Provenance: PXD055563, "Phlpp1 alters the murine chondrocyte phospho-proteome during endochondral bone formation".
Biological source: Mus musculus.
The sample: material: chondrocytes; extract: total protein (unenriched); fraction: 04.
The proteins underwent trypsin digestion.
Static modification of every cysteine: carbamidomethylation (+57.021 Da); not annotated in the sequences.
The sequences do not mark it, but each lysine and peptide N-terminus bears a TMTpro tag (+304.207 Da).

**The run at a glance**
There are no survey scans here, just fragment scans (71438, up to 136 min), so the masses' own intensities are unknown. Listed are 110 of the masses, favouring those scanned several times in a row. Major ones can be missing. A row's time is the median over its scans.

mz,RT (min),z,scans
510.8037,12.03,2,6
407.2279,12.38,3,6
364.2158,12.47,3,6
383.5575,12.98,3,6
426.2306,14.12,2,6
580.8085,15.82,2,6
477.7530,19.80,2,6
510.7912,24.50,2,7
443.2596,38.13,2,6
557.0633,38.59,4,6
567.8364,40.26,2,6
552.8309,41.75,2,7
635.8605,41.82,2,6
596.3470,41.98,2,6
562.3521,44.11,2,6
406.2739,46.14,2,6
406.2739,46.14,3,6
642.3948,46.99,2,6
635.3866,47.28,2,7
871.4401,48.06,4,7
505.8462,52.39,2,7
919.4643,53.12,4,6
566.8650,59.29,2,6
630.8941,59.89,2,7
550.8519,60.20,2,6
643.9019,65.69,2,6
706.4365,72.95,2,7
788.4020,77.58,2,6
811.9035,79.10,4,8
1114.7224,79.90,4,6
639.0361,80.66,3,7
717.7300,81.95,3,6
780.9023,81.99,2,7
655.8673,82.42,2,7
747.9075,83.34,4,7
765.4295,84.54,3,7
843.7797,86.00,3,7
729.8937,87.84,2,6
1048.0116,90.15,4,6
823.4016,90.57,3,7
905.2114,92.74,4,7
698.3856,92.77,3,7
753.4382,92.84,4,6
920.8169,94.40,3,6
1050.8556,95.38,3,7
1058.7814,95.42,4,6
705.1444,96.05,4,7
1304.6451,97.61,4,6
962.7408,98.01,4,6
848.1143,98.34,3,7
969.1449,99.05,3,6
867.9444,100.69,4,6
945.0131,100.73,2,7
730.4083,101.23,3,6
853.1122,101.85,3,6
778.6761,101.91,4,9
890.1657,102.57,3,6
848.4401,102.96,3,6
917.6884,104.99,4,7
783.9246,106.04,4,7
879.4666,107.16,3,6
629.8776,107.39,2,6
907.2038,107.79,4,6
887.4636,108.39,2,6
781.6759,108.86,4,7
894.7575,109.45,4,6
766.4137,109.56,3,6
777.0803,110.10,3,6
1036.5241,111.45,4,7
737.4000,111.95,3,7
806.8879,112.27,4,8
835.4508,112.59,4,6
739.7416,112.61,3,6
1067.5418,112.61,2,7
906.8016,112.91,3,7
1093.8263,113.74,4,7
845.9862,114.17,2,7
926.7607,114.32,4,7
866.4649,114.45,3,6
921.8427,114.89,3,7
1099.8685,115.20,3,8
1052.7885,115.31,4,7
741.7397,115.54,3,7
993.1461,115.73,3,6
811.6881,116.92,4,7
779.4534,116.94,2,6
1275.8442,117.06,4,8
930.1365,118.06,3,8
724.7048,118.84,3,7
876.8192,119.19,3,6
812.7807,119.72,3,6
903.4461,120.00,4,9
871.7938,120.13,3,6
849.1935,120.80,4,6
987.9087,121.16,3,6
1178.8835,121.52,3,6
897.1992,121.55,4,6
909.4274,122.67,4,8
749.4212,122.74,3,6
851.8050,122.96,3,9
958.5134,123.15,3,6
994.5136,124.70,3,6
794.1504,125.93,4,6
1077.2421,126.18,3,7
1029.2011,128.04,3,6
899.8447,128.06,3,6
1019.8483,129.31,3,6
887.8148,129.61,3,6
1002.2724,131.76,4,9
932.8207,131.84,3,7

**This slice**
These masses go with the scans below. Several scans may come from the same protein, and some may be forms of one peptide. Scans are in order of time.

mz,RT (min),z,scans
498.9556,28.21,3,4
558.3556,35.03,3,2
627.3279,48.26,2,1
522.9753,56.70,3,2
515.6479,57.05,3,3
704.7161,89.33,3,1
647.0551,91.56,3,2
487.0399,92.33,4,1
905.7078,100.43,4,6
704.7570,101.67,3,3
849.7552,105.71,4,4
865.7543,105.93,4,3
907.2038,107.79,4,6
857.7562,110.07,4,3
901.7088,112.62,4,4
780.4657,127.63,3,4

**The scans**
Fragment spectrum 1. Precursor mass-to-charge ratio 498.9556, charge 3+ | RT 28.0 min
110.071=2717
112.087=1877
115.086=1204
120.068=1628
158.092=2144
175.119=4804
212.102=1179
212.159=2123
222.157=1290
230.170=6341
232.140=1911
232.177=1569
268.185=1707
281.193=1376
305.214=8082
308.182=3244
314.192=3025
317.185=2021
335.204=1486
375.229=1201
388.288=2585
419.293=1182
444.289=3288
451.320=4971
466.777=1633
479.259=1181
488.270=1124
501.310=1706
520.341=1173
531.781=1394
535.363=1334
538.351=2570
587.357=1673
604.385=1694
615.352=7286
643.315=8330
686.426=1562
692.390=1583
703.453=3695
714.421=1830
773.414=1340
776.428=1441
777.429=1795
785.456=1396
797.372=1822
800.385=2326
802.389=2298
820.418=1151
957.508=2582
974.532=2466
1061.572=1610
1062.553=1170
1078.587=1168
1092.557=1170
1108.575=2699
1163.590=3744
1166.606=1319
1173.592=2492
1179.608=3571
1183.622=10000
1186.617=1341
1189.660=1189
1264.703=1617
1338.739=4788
What it could be:
1. RGN(-nh3)VAGDSK [0.60]
Protein: Elongation factor 1-alpha 1 (Eef1a1, P10126), if the peptide is right
Marked peaks: 451.320 [y1], 538.351 [y2], 615.352 [b3], 308.182 [b3 2+], 714.421 [b4], 785.456 [b5], 957.508 [b7], 479.259 [b7 2+], 520.341 [y2-H2O], 692.390 [y4-H2O], 501.310 [b2-NH3], 587.357 [a3], 686.426 [a4], 112.087 [Imm-R-NH3], 305.214 [intact tag]

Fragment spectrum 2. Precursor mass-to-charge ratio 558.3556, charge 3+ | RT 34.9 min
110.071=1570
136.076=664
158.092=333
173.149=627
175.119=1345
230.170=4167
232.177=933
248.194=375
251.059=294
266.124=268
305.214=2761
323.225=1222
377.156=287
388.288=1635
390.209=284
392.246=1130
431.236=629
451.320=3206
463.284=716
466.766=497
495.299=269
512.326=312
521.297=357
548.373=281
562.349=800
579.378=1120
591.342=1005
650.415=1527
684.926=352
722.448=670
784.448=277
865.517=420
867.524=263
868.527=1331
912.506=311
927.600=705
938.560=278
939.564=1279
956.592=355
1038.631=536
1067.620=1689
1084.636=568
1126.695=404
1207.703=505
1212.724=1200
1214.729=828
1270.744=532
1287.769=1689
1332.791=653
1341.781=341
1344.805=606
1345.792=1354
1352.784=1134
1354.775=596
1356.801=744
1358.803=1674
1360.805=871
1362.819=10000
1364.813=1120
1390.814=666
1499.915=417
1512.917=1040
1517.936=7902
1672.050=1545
What it could be:
1. SAQKAQK [0.90]
Protein: Elongation factor 1-alpha 1 (Eef1a1, P10126) (or a close relative)
Marked peaks: 451.320 [y1], 579.378 [y2], 650.415 [y3], 392.246 [b1], 463.284 [b2], 591.342 [b3], 512.326 [b4 2+], 562.349 [y2-NH3], 305.214 [intact tag]

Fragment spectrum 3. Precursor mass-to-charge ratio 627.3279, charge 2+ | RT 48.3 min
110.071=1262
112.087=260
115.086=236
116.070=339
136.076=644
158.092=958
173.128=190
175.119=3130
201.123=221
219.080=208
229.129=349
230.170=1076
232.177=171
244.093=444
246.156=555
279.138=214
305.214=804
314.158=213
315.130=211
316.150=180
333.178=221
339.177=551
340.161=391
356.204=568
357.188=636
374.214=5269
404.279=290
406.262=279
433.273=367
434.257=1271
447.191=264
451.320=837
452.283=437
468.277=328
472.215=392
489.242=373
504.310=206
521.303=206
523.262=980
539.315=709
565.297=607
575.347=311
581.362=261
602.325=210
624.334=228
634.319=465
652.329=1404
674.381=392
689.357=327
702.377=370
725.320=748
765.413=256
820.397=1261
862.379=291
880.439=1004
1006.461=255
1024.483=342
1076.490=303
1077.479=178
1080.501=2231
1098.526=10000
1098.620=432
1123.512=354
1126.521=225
What it could be:
1. EMSIDQAR [0.99]
Protein: Solute carrier family 12 member 2 (Slc12a2, P55012)
Marked peaks: 175.119 [y1], 246.156 [y2], 374.214 [y3], 489.242 [y4], 602.325 [y5], 689.357 [y6], 820.397 [y7], 434.257 [b1], 565.297 [b2], 652.329 [b3], 765.413 [b4], 880.439 [b5], 158.092 [y1-NH3], 229.129 [y2-NH3], 356.204 [y3-H2O], 357.188 [y3-NH3], 472.215 [y4-NH3], 634.319 [b3-H2O], 406.262 [a1], 624.334 [a3], 315.130 [internal DQA], 316.150 [internal SID], 447.191 [internal MSID], 112.087 [Imm-R-NH3], 305.214 [intact tag]

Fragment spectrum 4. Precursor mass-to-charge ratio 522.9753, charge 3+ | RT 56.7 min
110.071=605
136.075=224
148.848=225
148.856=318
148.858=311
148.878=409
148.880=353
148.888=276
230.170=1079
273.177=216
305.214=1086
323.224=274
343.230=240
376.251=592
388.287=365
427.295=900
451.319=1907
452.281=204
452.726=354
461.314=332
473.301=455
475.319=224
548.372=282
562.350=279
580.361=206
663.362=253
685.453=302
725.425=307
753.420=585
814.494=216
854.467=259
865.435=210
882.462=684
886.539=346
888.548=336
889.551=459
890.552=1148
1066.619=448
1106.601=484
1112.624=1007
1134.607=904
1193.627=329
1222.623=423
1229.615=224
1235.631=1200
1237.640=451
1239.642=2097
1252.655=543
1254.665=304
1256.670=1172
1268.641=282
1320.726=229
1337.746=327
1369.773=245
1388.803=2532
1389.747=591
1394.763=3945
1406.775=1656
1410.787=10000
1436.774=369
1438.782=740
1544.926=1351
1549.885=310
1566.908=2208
What it could be: no peptide assigned

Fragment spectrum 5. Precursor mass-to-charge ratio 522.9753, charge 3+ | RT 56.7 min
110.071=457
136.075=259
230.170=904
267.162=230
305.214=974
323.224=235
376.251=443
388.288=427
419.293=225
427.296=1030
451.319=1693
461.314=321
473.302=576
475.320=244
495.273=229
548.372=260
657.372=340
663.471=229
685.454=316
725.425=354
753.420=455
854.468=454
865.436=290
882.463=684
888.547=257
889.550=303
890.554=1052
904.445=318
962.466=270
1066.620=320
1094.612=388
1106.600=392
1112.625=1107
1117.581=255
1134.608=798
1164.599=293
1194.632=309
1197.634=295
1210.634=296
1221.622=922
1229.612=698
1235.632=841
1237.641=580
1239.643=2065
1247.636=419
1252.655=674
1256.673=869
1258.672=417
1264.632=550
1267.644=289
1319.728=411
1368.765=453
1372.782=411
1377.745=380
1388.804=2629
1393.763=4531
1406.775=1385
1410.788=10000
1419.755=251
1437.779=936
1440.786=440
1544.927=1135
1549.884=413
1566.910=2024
What it could be:
1. RYEEIVK with a sodium ion in place of a proton (+21.982 Da); the site is not settled [0.35]
Protein: Elongation factor 1-alpha 1 (Eef1a1, P10126), if the peptide is right
Marked peaks: 451.319 [y1], 663.471 [y3], 1106.600 [y6], 461.314 [b1], 753.420 [b3], 904.445 [b4], 725.425 [a3], 1566.910 [precursor], 136.075 [Imm-Y], 305.214 [intact tag]

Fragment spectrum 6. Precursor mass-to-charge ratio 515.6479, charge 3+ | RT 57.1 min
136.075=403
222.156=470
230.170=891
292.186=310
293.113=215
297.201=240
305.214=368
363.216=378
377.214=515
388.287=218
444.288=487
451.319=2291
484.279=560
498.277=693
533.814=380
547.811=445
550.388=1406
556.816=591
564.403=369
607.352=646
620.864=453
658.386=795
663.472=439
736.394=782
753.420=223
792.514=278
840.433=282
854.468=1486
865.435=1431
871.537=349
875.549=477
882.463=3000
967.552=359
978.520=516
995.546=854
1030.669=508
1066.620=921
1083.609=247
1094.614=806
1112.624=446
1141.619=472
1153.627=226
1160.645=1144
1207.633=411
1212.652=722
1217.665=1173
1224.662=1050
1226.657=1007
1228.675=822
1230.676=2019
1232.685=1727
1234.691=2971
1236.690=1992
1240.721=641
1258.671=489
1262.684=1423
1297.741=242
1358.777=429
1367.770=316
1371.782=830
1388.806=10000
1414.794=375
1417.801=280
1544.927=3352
What it could be:
1. RYEEIVK [0.99]
Protein: Elongation factor 1-alpha 1 (Eef1a1, P10126)
Marked peaks: 451.319 [y1], 550.388 [y2], 663.472 [y3], 792.514 [y4], 753.420 [b3], 377.214 [b3 2+], 882.463 [b4], 995.546 [b5], 498.277 [b5 2+], 1094.614 [b6], 547.811 [b6 2+], 533.814 [y6-H2O 2+], 607.352 [b2-NH3], 736.394 [b3-NH3], 865.435 [b4-NH3], 978.520 [b5-NH3], 854.468 [a4], 967.552 [a5], 1066.620 [a6], 1544.927 [precursor], 136.075 [Imm-Y], 305.214 [intact tag]

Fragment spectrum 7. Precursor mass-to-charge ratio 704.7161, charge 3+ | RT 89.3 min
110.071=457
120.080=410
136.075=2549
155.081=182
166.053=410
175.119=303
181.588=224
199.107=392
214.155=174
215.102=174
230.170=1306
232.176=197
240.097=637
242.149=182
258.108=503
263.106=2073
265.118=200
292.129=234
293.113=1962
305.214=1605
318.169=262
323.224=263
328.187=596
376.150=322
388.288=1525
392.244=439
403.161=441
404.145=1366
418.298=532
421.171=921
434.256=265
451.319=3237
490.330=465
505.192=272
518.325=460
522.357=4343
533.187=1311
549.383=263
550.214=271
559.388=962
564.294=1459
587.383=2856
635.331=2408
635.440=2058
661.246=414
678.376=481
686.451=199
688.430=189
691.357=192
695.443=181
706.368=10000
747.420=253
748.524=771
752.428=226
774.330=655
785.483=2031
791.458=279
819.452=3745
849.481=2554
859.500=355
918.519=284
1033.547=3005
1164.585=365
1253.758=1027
What it could be:
1. SGDAAIVDMVPGKPM(ox) [0.95]
Protein: Elongation factor 1-alpha 1 (Eef1a1, P10126)
Marked peaks: 166.053 [y1], 263.106 [y2], 752.428 [y4], 849.481 [y5], 392.244 [b1], 564.294 [b3], 635.331 [b4], 706.368 [b5], 819.452 [b6], 918.519 [b7], 1033.547 [b8], 1164.585 [b9], 199.107 [y2-CH4SO], 678.376 [y3-NH3], 688.430 [y4-CH4SO], 785.483 [y5-CH4SO], 791.458 [a6], 258.108 [internal DAA], 328.187 [internal IVD], 587.383 [internal PGK], 686.451 [internal VPGK], 305.214 [intact tag]

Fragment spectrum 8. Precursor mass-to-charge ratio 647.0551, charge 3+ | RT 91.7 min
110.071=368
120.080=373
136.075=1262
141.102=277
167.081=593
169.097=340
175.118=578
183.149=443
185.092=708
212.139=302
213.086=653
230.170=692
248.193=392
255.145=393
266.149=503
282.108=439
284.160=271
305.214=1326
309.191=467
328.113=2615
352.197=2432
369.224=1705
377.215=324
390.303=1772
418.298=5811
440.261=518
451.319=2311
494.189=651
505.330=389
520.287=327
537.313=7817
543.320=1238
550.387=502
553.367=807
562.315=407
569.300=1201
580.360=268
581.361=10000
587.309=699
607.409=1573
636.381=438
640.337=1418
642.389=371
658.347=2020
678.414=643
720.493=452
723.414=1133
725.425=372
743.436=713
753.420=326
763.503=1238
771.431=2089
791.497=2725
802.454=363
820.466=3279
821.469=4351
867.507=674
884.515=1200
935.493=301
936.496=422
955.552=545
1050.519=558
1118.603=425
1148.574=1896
What it could be:
1. EH(ox)ALLAYTLGVK [0.75]
Protein: Elongation factor 1-alpha 1 (Eef1a1, P10126) (or a close relative), if the peptide is right
Marked peaks: 451.319 [y1], 550.387 [y2], 607.409 [y3], 720.493 [y4], 587.309 [b2], 658.347 [b3], 771.431 [b4], 884.515 [b5], 955.552 [b6], 569.300 [b2-H2O], 640.337 [b3-H2O], 753.420 [b4-H2O], 377.215 [b4-H2O 2+], 743.436 [a4], 110.071 [Imm-H], 136.075 [Imm-Y], 305.214 [intact tag]

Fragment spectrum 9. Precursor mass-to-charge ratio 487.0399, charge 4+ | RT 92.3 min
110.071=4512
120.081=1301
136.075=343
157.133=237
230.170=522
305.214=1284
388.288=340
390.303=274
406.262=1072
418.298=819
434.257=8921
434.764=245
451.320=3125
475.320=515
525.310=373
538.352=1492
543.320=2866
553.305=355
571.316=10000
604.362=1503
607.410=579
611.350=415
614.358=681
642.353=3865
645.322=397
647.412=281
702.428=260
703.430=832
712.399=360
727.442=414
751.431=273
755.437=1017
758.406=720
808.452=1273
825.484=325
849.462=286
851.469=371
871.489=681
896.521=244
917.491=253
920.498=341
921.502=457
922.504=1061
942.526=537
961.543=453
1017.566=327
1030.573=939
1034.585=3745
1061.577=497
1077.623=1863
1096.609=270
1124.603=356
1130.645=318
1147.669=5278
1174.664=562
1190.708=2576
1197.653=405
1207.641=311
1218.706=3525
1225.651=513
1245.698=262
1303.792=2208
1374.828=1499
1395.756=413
What it could be: no peptide assigned

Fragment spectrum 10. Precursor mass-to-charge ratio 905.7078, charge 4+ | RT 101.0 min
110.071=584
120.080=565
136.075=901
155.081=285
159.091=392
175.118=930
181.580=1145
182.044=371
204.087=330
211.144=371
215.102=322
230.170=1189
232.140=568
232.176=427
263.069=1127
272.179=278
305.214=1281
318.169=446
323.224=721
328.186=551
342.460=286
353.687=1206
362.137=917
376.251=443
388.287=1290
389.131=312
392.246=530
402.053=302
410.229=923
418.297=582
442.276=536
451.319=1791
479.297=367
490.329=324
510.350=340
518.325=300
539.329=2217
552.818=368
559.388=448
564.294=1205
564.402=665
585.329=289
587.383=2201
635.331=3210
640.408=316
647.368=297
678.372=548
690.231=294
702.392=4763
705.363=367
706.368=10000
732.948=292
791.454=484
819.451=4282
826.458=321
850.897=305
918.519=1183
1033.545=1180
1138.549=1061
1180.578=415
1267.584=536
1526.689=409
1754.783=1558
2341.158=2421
Compared with scan 7, the neutral mass is about 1507.68 Da heavier. Shared peaks include that scan's b1, b3, b4, b5, b6, b7 and b8.
What it could be:
1. SGDAAIVDM(ox)VPGKPMCVESFSDYPPLGR [0.99]
Protein: Elongation factor 1-alpha 1 (Eef1a1, P10126)
Marked peaks: 175.118 [y1], 232.140 [y2], 442.276 [y4], 539.329 [y5], 702.392 [y6], 1138.549 [y10], 1267.584 [y11], 1526.689 [y13], 1754.783 [y15], 2341.158 [y18], 392.246 [b1], 564.294 [b3], 635.331 [b4], 706.368 [b5], 819.451 [b6], 918.519 [b7], 1033.545 [b8], 1180.578 [b9], 678.372 [a5], 791.454 [a6], 155.081 [internal PG], 211.144 [internal PL], 215.102 [internal VD], 263.069 [internal DM(ox)], 328.186 [internal IVD], 362.137 [internal VDM(ox)], 389.131 [internal PMC], 490.329 [internal GK], 587.383 [internal PGK], 120.080 [Imm-F], 136.075 [Imm-Y], 305.214 [intact tag]

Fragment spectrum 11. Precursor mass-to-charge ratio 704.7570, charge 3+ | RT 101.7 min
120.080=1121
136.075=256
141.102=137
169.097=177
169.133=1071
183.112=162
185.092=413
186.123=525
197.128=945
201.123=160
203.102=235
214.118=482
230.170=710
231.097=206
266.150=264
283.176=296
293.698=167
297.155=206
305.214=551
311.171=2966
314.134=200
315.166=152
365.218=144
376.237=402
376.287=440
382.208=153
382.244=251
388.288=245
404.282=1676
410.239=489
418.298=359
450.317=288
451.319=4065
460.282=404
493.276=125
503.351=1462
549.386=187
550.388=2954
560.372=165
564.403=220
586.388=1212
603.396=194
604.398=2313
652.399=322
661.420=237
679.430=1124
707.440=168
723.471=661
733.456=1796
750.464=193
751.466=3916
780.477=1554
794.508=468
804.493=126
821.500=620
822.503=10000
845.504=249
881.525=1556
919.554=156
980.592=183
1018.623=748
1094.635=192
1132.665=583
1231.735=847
What it could be:
1. VVTFAPVNVTTEVK [0.99]
Protein: Elongation factor 1-alpha 1 (Eef1a1, P10126)
Marked peaks: 451.319 [y1], 550.388 [y2], 679.430 [y3], 780.477 [y4], 881.525 [y5], 980.592 [y6], 1094.635 [y7], 404.282 [b1], 503.351 [b2], 604.398 [b3], 751.466 [b4], 822.503 [b5], 919.554 [b6], 1018.623 [b7], 1132.665 [b8], 1231.735 [b9], 661.420 [y3-H2O], 586.388 [b3-H2O], 733.456 [b4-H2O], 804.493 [b5-H2O], 376.287 [a1], 723.471 [a4], 794.508 [a5], 141.102 [internal AP-CO], 169.097 [internal AP], 169.133 [internal PV-CO], 183.112 [internal VT-H2O], 185.092 [internal TT-H2O], 186.123 [internal VN-CO], 197.128 [internal PV], 201.123 [internal VT], 203.102 [internal TT], 214.118 [internal VN], 231.097 [internal TE], 297.155 [internal NVT-H2O], 311.171 [internal PVN], 315.166 [internal NVT], 382.208 [internal APVN], 410.239 [internal PVNV], 120.080 [Imm-F], 305.214 [intact tag]

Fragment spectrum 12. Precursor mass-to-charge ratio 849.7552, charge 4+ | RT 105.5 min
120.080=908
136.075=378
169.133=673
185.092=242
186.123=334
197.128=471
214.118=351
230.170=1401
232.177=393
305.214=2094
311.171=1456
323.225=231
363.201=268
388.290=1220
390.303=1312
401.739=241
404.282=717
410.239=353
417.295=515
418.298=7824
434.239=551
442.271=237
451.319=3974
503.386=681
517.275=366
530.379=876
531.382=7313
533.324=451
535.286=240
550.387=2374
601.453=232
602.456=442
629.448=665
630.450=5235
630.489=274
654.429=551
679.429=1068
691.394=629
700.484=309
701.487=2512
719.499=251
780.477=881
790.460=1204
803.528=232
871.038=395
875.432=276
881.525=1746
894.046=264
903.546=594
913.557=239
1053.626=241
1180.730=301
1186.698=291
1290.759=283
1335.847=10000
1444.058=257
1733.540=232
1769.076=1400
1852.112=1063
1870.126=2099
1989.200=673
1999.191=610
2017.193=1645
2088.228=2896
What it could be:
1. VETGVLKPGM(ox)VVTVAPVNVTTEVK [0.99]
Protein: a variant or close relative of Elongation factor 1-alpha 1 (Eef1a1, P10126)
Marked peaks: 451.319 [y1], 550.387 [y2], 679.429 [y3], 780.477 [y4], 881.525 [y5], 1290.759 [y9], 404.282 [b1], 533.324 [b2], 691.394 [b4], 790.460 [b5], 903.546 [b6], 1335.847 [b7], 1053.626 [b15 2+], 2017.193 [b14-H2O], 2088.228 [b15-H2O], 311.171 [internal PVN], 410.239 [internal PVNV], 305.214 [intact tag]

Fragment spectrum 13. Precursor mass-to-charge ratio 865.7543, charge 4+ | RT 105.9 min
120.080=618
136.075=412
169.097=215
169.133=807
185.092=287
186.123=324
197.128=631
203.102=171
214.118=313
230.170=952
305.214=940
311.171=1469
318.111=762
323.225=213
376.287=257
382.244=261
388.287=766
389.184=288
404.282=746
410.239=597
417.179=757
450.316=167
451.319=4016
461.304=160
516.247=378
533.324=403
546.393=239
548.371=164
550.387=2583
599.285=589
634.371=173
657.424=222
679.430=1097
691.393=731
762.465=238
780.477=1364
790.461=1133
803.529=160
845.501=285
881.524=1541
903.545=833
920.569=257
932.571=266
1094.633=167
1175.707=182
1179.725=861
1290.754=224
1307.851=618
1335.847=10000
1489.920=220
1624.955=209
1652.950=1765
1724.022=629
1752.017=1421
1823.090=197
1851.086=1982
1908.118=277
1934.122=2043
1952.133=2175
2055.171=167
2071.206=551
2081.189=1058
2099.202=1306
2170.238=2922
Relative to scan 11, the neutral mass is about 1347.74 Da heavier. Recurring here: scan 11's b1, y1, y2, y3, y4, y5 and y7. Moved by the same mass: scan 11's b2 to 1851.086 (b12 here), b3 to 1952.133 (b13 here), b4 to 2099.202 (b14 here), b5 to 2170.238 (b15 here).
What it could be:
1. VETGVLKPGM(diox)VVTFAPVNVTTEVK [0.85]
Protein: Elongation factor 1-alpha 1 (Eef1a1, P10126)
Marked peaks: 451.319 [y1], 550.387 [y2], 679.430 [y3], 780.477 [y4], 881.524 [y5], 1094.633 [y7], 1290.754 [y9], 404.282 [b1], 533.324 [b2], 634.371 [b3], 691.393 [b4], 790.461 [b5], 903.545 [b6], 1335.847 [b7], 1489.920 [b9], 1652.950 [b10], 1752.017 [b11], 1851.086 [b12], 1952.133 [b13], 2099.202 [b14], 2170.238 [b15], 762.465 [y4-H2O], 1934.122 [b13-H2O], 2081.189 [b14-H2O], 376.287 [a1], 1307.851 [a7], 1624.955 [a10], 1724.022 [a11], 1823.090 [a12], 2071.206 [a14], 169.097 [internal AP], 169.133 [internal PV-CO], 185.092 [internal TT-H2O], 186.123 [internal VN-CO], 197.128 [internal PV], 203.102 [internal TT], 214.118 [internal VN], 311.171 [internal PVN], 318.111 [internal PGM(diox)], 410.239 [internal PVNV], 417.179 [internal PGM(diox)V], 516.247 [internal PGM(diox)VV], 546.393 [internal LK], 120.080 [Imm-F], 305.214 [intact tag]

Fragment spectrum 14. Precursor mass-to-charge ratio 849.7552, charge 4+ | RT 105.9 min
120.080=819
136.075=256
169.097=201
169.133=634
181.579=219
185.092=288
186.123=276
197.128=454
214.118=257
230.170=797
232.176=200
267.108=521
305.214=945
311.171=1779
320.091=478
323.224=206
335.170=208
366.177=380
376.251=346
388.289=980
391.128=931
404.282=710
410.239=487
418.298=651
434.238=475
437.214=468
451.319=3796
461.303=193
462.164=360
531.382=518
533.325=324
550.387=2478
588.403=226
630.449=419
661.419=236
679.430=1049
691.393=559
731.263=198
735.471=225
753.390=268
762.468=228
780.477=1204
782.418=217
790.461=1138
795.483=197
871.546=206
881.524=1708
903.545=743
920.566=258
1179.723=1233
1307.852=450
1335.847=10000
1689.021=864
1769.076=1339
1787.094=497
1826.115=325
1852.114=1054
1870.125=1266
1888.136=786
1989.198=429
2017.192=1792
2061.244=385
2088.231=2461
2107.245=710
The same precursor as scan 12 and at about the same time. Shared peaks include scan 12's b5, b6, b7, y1, y2, y3, y4 and y5.
What it could be:
1. VETGVLKPGM(ox)VVTVAPVNVTTEVK [0.90]
Protein: a variant or close relative of Elongation factor 1-alpha 1 (Eef1a1, P10126)
Marked peaks: 451.319 [y1], 550.387 [y2], 679.430 [y3], 780.477 [y4], 881.524 [y5], 404.282 [b1], 533.325 [b2], 691.393 [b4], 790.461 [b5], 903.545 [b6], 1335.847 [b7], 661.419 [y3-H2O], 762.468 [y4-H2O], 2017.192 [b14-H2O], 2088.231 [b15-H2O], 1307.852 [a7], 169.097 [internal AP], 169.133 [internal PV-CO], 186.123 [internal VN-CO], 197.128 [internal PV], 214.118 [internal VN], 311.171 [internal PVN], 410.239 [internal PVNV], 305.214 [intact tag]

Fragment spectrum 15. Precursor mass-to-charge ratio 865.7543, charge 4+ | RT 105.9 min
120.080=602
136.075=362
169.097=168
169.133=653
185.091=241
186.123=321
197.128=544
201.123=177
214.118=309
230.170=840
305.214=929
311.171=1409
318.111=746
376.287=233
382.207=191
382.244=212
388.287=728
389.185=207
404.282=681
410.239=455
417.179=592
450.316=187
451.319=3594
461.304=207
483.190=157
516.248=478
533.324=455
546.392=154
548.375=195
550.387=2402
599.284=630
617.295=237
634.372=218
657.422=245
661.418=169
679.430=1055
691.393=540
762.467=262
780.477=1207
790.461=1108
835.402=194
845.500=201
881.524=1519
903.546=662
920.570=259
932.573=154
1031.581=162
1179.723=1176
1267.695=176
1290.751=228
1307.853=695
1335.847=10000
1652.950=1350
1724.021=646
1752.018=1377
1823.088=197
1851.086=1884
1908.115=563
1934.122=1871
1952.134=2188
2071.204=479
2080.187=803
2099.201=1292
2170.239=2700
The same precursor as scan 13 and at about the same time. Shared peaks include that scan's b14, b15, y1, y2, y3, y4, y5 and y9.
What it could be:
1. VETGVLKPGM(diox)VVTFAPVNVTTEVK [0.75]
Protein: Elongation factor 1-alpha 1 (Eef1a1, P10126), if the peptide is right
Marked peaks: 451.319 [y1], 550.387 [y2], 679.430 [y3], 780.477 [y4], 881.524 [y5], 1290.751 [y9], 404.282 [b1], 533.324 [b2], 634.372 [b3], 691.393 [b4], 790.461 [b5], 903.546 [b6], 1335.847 [b7], 1652.950 [b10], 1752.018 [b11], 1851.086 [b12], 1952.134 [b13], 2099.201 [b14], 2170.239 [b15], 661.418 [y3-H2O], 762.467 [y4-H2O], 1934.122 [b13-H2O], 376.287 [a1], 1307.853 [a7], 1724.021 [a11], 1823.088 [a12], 2071.204 [a14], 169.097 [internal AP], 169.133 [internal PV-CO], 186.123 [internal VN-CO], 197.128 [internal PV], 201.123 [internal VT], 214.118 [internal VN], 311.171 [internal PVN], 318.111 [internal PGM(diox)], 382.207 [internal APVN], 410.239 [internal PVNV], 417.179 [internal PGM(diox)V], 516.248 [internal PGM(diox)VV], 546.392 [internal LK], 617.295 [internal PGM(diox)VVT], 120.080 [Imm-F], 305.214 [intact tag]

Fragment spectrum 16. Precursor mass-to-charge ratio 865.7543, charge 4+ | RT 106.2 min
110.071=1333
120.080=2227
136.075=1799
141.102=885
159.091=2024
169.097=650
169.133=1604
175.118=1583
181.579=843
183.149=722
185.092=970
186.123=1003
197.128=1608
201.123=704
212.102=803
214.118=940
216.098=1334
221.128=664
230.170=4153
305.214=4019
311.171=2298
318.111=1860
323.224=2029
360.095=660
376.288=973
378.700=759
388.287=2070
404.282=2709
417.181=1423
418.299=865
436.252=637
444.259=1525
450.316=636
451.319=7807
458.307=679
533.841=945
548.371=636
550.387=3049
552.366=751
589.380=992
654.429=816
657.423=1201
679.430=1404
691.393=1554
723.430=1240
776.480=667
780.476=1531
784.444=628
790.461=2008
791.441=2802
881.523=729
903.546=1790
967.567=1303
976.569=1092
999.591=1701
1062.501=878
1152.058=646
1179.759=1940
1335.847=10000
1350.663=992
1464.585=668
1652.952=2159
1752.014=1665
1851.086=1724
Same precursor as scan 13 and at about the same time. A modification may sit on another residue here, which would move the fragments between the two sites. The peaks in common include scan 13's b10, b11, b12, y1, y2, y3, y4 and y5.
What it could be:
1. VETGVLKP(ox)GM(ox)VVTFAPVNVTTEVK [0.70]
Protein: Elongation factor 1-alpha 1 (Eef1a1, P10126), if the peptide is right
Marked peaks: 451.319 [y1], 550.387 [y2], 679.430 [y3], 780.476 [y4], 881.523 [y5], 404.282 [b1], 691.393 [b4], 790.461 [b5], 903.546 [b6], 1335.847 [b7], 1652.952 [b10], 1752.014 [b11], 1851.086 [b12], 976.569 [b13 2+], 967.567 [b13-H2O 2+], 376.288 [a1], 141.102 [internal AP-CO], 169.097 [internal AP], 169.133 [internal PV-CO], 186.123 [internal VN-CO], 197.128 [internal PV], 201.123 [internal VT], 214.118 [internal VN], 311.171 [internal PVN], 318.111 [internal P(ox)GM(ox)], 417.181 [internal P(ox)GM(ox)V], 120.080 [Imm-F], 305.214 [intact tag]

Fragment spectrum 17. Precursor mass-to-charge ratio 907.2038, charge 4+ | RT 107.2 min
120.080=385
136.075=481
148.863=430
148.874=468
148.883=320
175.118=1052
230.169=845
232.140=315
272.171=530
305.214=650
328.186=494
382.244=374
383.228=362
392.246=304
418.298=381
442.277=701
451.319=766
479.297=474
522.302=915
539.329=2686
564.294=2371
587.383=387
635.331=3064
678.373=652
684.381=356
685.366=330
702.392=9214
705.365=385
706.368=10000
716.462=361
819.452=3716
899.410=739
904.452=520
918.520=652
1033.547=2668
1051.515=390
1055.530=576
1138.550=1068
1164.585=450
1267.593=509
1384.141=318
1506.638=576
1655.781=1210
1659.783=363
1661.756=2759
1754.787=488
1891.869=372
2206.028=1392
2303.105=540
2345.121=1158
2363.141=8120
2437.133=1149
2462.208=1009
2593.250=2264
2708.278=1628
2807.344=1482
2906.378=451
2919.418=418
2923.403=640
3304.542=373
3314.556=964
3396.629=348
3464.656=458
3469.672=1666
Relative to scan 7, the neutral mass is about 1513.66 Da heavier. Shared peaks include scan 7's b1, b3, b4, b5, b6, b7, b8 and b9. Shifted by that mass: that scan's y5 to 2363.141 (y18 here).
What it could be:
1. SGDAAIVDMVP(ox)GKPM(ox)CVESFSDYSPLGR [0.80]
2. SGDAAIVDMVPGKP(ox)M(ox)CVESFSDYSPLGR [0.05]
Protein: a variant or close relative of Elongation factor 1-alpha 1 (Eef1a1, P10126)
Marked peaks for the leading candidate: 175.118 [y1], 232.140 [y2], 442.277 [y4], 2363.141 [y18], 2462.208 [y19], 2593.250 [y20], 2708.278 [y21], 2807.344 [y22], 392.246 [b1], 564.294 [b3], 635.331 [b4], 706.368 [b5], 819.452 [b6], 918.520 [b7], 1033.547 [b8], 1164.585 [b9], 2345.121 [y18-H2O], 678.373 [a5], 328.186 [internal IVD], 587.383 [internal GKP], 120.080 [Imm-F], 136.075 [Imm-Y], 305.214 [intact tag]

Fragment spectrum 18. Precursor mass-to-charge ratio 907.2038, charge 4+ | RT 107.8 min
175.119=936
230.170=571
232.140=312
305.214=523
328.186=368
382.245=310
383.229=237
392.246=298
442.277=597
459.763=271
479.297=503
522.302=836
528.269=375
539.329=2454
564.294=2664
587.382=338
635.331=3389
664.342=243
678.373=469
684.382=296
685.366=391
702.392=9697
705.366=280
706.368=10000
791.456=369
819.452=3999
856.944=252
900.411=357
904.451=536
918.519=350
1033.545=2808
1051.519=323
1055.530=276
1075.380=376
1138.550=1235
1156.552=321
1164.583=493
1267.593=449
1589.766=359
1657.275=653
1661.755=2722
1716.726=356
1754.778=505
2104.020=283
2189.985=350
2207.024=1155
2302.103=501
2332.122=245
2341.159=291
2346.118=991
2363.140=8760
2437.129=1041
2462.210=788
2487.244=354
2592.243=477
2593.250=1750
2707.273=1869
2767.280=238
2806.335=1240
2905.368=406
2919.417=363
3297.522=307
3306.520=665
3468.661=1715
Relative to scan 7, this peptide measures about 1513.66 Da heavier. The peaks in common include that scan's b1, b3, b4, b5, b6, b7, b8 and b9. Shifted by that mass: scan 7's y5 to 2363.140 (y18 here).
What it could be:
1. SGDAAIVDMVP(ox)GKPM(ox)CVESFSDYSPLGR [0.80]
2. SGDAAIVDMVPGKP(ox)M(ox)CVESFSDYSPLGR [0.05]
Protein: a variant or close relative of Elongation factor 1-alpha 1 (Eef1a1, P10126)
Marked peaks for the leading candidate: 175.119 [y1], 232.140 [y2], 442.277 [y4], 2363.140 [y18], 2462.210 [y19], 2593.250 [y20], 392.246 [b1], 564.294 [b3], 635.331 [b4], 706.368 [b5], 819.452 [b6], 918.519 [b7], 1033.545 [b8], 1164.583 [b9], 2346.118 [y18-NH3], 678.373 [a5], 791.456 [a6], 328.186 [internal IVD], 587.382 [internal GKP], 305.214 [intact tag]

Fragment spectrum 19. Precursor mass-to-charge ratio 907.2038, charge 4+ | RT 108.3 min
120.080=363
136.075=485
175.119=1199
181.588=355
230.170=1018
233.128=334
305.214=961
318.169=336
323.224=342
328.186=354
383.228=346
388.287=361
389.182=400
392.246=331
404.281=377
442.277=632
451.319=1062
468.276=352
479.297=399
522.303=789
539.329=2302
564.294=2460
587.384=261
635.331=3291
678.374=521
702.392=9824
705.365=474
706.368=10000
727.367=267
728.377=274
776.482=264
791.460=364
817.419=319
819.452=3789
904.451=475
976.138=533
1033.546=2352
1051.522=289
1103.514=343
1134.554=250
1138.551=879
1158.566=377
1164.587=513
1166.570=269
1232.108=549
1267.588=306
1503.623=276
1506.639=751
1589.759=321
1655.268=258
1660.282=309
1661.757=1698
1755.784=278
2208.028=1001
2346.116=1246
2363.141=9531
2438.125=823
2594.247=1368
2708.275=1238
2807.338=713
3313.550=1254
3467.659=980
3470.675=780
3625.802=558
Compared with scan 10, this peptide measures about 5.98 Da heavier. Recurring here: scan 10's b5, b6, b8, y1, y4, y5, y6 and y10.
What it could be:
1. SGDAAIVDMVPGKPMCVESFSDYPPLGR with a sodium ion in place of a proton (+21.982 Da) (unlocalised) [0.90]
Protein: Elongation factor 1-alpha 1 (Eef1a1, P10126)
Marked peaks: 175.119 [y1], 442.277 [y4], 539.329 [y5], 702.392 [y6], 817.419 [y7], 904.451 [y8], 1051.522 [y9], 1138.551 [y10], 2363.141 [y18], 2708.275 [y21], 2807.338 [y22], 392.246 [b1], 564.294 [b3], 635.331 [b4], 706.368 [b5], 819.452 [b6], 1033.546 [b8], 1164.587 [b9], 522.303 [y5-NH3], 2346.116 [y18-NH3], 678.374 [a5], 791.460 [a6], 3625.802 [precursor], 328.186 [internal IVD], 587.384 [internal PGK], 120.080 [Imm-F], 136.075 [Imm-Y], 305.214 [intact tag]

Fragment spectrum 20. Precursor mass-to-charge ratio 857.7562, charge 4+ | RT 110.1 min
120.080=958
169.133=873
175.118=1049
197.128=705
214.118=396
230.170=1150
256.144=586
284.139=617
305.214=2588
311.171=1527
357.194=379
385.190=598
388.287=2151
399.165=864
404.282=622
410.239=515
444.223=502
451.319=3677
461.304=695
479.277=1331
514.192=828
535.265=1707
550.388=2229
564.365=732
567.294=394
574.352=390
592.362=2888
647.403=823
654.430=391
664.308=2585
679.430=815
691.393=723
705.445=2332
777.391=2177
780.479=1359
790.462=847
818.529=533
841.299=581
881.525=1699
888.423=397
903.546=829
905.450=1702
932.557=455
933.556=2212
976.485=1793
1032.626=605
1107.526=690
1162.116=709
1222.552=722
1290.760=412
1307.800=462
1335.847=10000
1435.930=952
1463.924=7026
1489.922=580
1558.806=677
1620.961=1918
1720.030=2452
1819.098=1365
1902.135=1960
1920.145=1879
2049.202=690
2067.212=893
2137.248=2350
Against scan 13, the neutral mass is about 31.99 Da lighter. The peaks in common include that scan's b7, b9, y1, y2, y3, y4, y5 and y9. Shifted by that mass: that scan's b10 to 1620.961, b11 to 1720.030, b12 to 1819.098, b13 to 1920.145, b14 to 2067.212.
What it could be:
1. VETGVLKPGMVVTFAPVNVTTEVK [0.99]
Protein: Elongation factor 1-alpha 1 (Eef1a1, P10126)
Marked peaks: 451.319 [y1], 550.388 [y2], 679.430 [y3], 780.479 [y4], 881.525 [y5], 1290.760 [y9], 404.282 [b1], 691.393 [b4], 790.462 [b5], 903.546 [b6], 1335.847 [b7], 1489.922 [b9], 1620.961 [b10], 1720.030 [b11], 1819.098 [b12], 1920.145 [b13], 2067.212 [b14], 1902.135 [b13-H2O], 2049.202 [b14-H2O], 169.133 [internal PV-CO], 197.128 [internal PV], 214.118 [internal VN], 311.171 [internal PVN], 385.190 [internal PGMV], 410.239 [internal PVNV], 120.080 [Imm-F], 305.214 [intact tag]
Apparently also in the isolation window: SSILLDVKPWDDETDMAQLETCVR (4+, m/z 858.19): 175.118 [y1], 479.277 [b2], 535.265 [y4], 592.362 [b3], 664.308 [y5], 705.445 [b4], 777.391 [y6], 818.529 [b5], 905.450 [y7], 933.556 [b6], 976.485 [y8], 1032.626 [b7], 1107.526 [y9], 1222.552 [y10]

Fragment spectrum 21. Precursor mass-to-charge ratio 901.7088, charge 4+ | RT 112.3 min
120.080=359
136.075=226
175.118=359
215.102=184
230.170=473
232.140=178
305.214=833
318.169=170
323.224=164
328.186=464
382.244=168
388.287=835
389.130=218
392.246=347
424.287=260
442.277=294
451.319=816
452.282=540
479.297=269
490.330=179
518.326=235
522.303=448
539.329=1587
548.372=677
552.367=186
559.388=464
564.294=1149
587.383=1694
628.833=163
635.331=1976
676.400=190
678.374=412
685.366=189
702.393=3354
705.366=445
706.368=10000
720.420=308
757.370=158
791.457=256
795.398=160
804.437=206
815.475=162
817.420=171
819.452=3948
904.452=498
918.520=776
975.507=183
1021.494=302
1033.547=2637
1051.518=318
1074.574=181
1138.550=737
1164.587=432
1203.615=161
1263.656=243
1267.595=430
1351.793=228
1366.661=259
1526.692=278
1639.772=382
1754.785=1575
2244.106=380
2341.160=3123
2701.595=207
Compared with scan 10, the neutral mass is about 16.00 Da lighter. The peaks in common include scan 10's y4, y5, y6, y10, y11, y13, y15 and y18. Shifted by that mass: that scan's b9 to 1164.587.
What it could be:
1. SGDAAIVDMVPGKPMCVESFSDYPPLGR [0.99]
Protein: Elongation factor 1-alpha 1 (Eef1a1, P10126)
Marked peaks: 175.118 [y1], 232.140 [y2], 442.277 [y4], 539.329 [y5], 702.393 [y6], 817.420 [y7], 904.452 [y8], 1051.518 [y9], 1138.550 [y10], 1267.595 [y11], 1366.661 [y12], 1526.692 [y13], 1754.785 [y15], 2244.106 [y17], 2341.160 [y18], 392.246 [b1], 564.294 [b3], 635.331 [b4], 706.368 [b5], 819.452 [b6], 918.520 [b7], 1033.547 [b8], 1164.587 [b9], 1263.656 [b10], 522.303 [y5-NH3], 685.366 [y6-NH3], 678.374 [a5], 791.457 [a6], 215.102 [internal VD], 328.186 [internal IVD], 389.130 [internal PMC], 490.330 [internal GK], 587.383 [internal PGK], 815.475 [internal PGKPM], 975.507 [internal PGKPMC], 120.080 [Imm-F], 136.075 [Imm-Y], 305.214 [intact tag]

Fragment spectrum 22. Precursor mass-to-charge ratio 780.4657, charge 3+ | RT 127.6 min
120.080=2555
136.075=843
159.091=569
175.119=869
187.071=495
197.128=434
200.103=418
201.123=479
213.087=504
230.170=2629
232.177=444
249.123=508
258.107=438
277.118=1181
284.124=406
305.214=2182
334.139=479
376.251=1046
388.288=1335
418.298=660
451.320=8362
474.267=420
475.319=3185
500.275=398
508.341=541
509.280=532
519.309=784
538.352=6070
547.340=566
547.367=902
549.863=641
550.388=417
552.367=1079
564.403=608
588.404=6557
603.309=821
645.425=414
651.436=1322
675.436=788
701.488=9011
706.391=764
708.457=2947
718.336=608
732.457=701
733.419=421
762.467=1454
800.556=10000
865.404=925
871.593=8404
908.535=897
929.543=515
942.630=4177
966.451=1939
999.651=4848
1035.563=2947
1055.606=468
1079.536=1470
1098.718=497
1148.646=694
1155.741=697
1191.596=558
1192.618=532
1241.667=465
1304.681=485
What it could be:
1. AVLIVAAGVGEFEAGISK [0.99]
Protein: Elongation factor 1-alpha 1 (Eef1a1, P10126) (or a close relative)
Marked peaks: 451.320 [y1], 538.352 [y2], 651.436 [y3], 708.457 [y4], 908.535 [y6], 1055.606 [y7], 1241.667 [y9], 376.251 [b1], 475.319 [b2], 588.404 [b3], 701.488 [b4], 800.556 [b5], 871.593 [b6], 942.630 [b7], 999.651 [b8], 1098.718 [b9], 1155.741 [b10], 762.467 [y5-NH3], 187.071 [internal GE], 200.103 [internal AAG], 201.123 [internal IS], 249.123 [internal EF-CO], 258.107 [internal EAG], 277.118 [internal EF], 334.139 [internal GEF], 120.080 [Imm-F], 305.214 [intact tag]

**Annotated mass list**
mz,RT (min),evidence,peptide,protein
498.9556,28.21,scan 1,RGN(-nh3)VAGDSK (uncertain),"Eef1a1, if the peptide is right"
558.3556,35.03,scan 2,SAQKAQK,Eef1a1 (or a close relative)
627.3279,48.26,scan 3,EMSIDQAR,Slc12a2
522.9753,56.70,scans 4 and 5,RYEEIVK + a sodium ion in place of a proton (+21.982 Da) (site open) (only a guess),"Eef1a1, if the peptide is right"
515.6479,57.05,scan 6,RYEEIVK,Eef1a1
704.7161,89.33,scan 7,SGDAAIVDMVPGKPM(ox),Eef1a1
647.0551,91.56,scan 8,EH(ox)ALLAYTLGVK (uncertain),"Eef1a1 (or a close relative), if the peptide is right"
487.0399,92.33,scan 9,unknown,-
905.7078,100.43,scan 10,SGDAAIVDM(ox)VPGKPMCVESFSDYPPLGR,Eef1a1
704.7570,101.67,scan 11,VVTFAPVNVTTEVK,Eef1a1
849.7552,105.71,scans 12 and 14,VETGVLKPGM(ox)VVTVAPVNVTTEVK,a variant or close relative of Eef1a1
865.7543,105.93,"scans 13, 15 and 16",VETGVLKPGM(diox)VVTFAPVNVTTEVK,Eef1a1
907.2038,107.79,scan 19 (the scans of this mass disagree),"SGDAAIVDMVPGKPMCVESFSDYPPLGR, carrying a sodium ion in place of a proton (+21.982 Da) at an undetermined site",Eef1a1
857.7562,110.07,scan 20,VETGVLKPGMVVTFAPVNVTTEVK,Eef1a1
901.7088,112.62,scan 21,SGDAAIVDMVPGKPMCVESFSDYPPLGR,Eef1a1
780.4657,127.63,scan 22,AVLIVAAGVGEFEAGISK,Eef1a1 (or a close relative)

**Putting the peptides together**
- Scans 2, 6, 7, 10, 11, 12, 13, 14, 17, 18, 19, 20, 21 and 22: 9 peptides of Elongation factor 1-alpha 1 (Eef1a1, P10126) or of its close relatives. Scans 1, 5, 8, 15 and 16 may belong here too.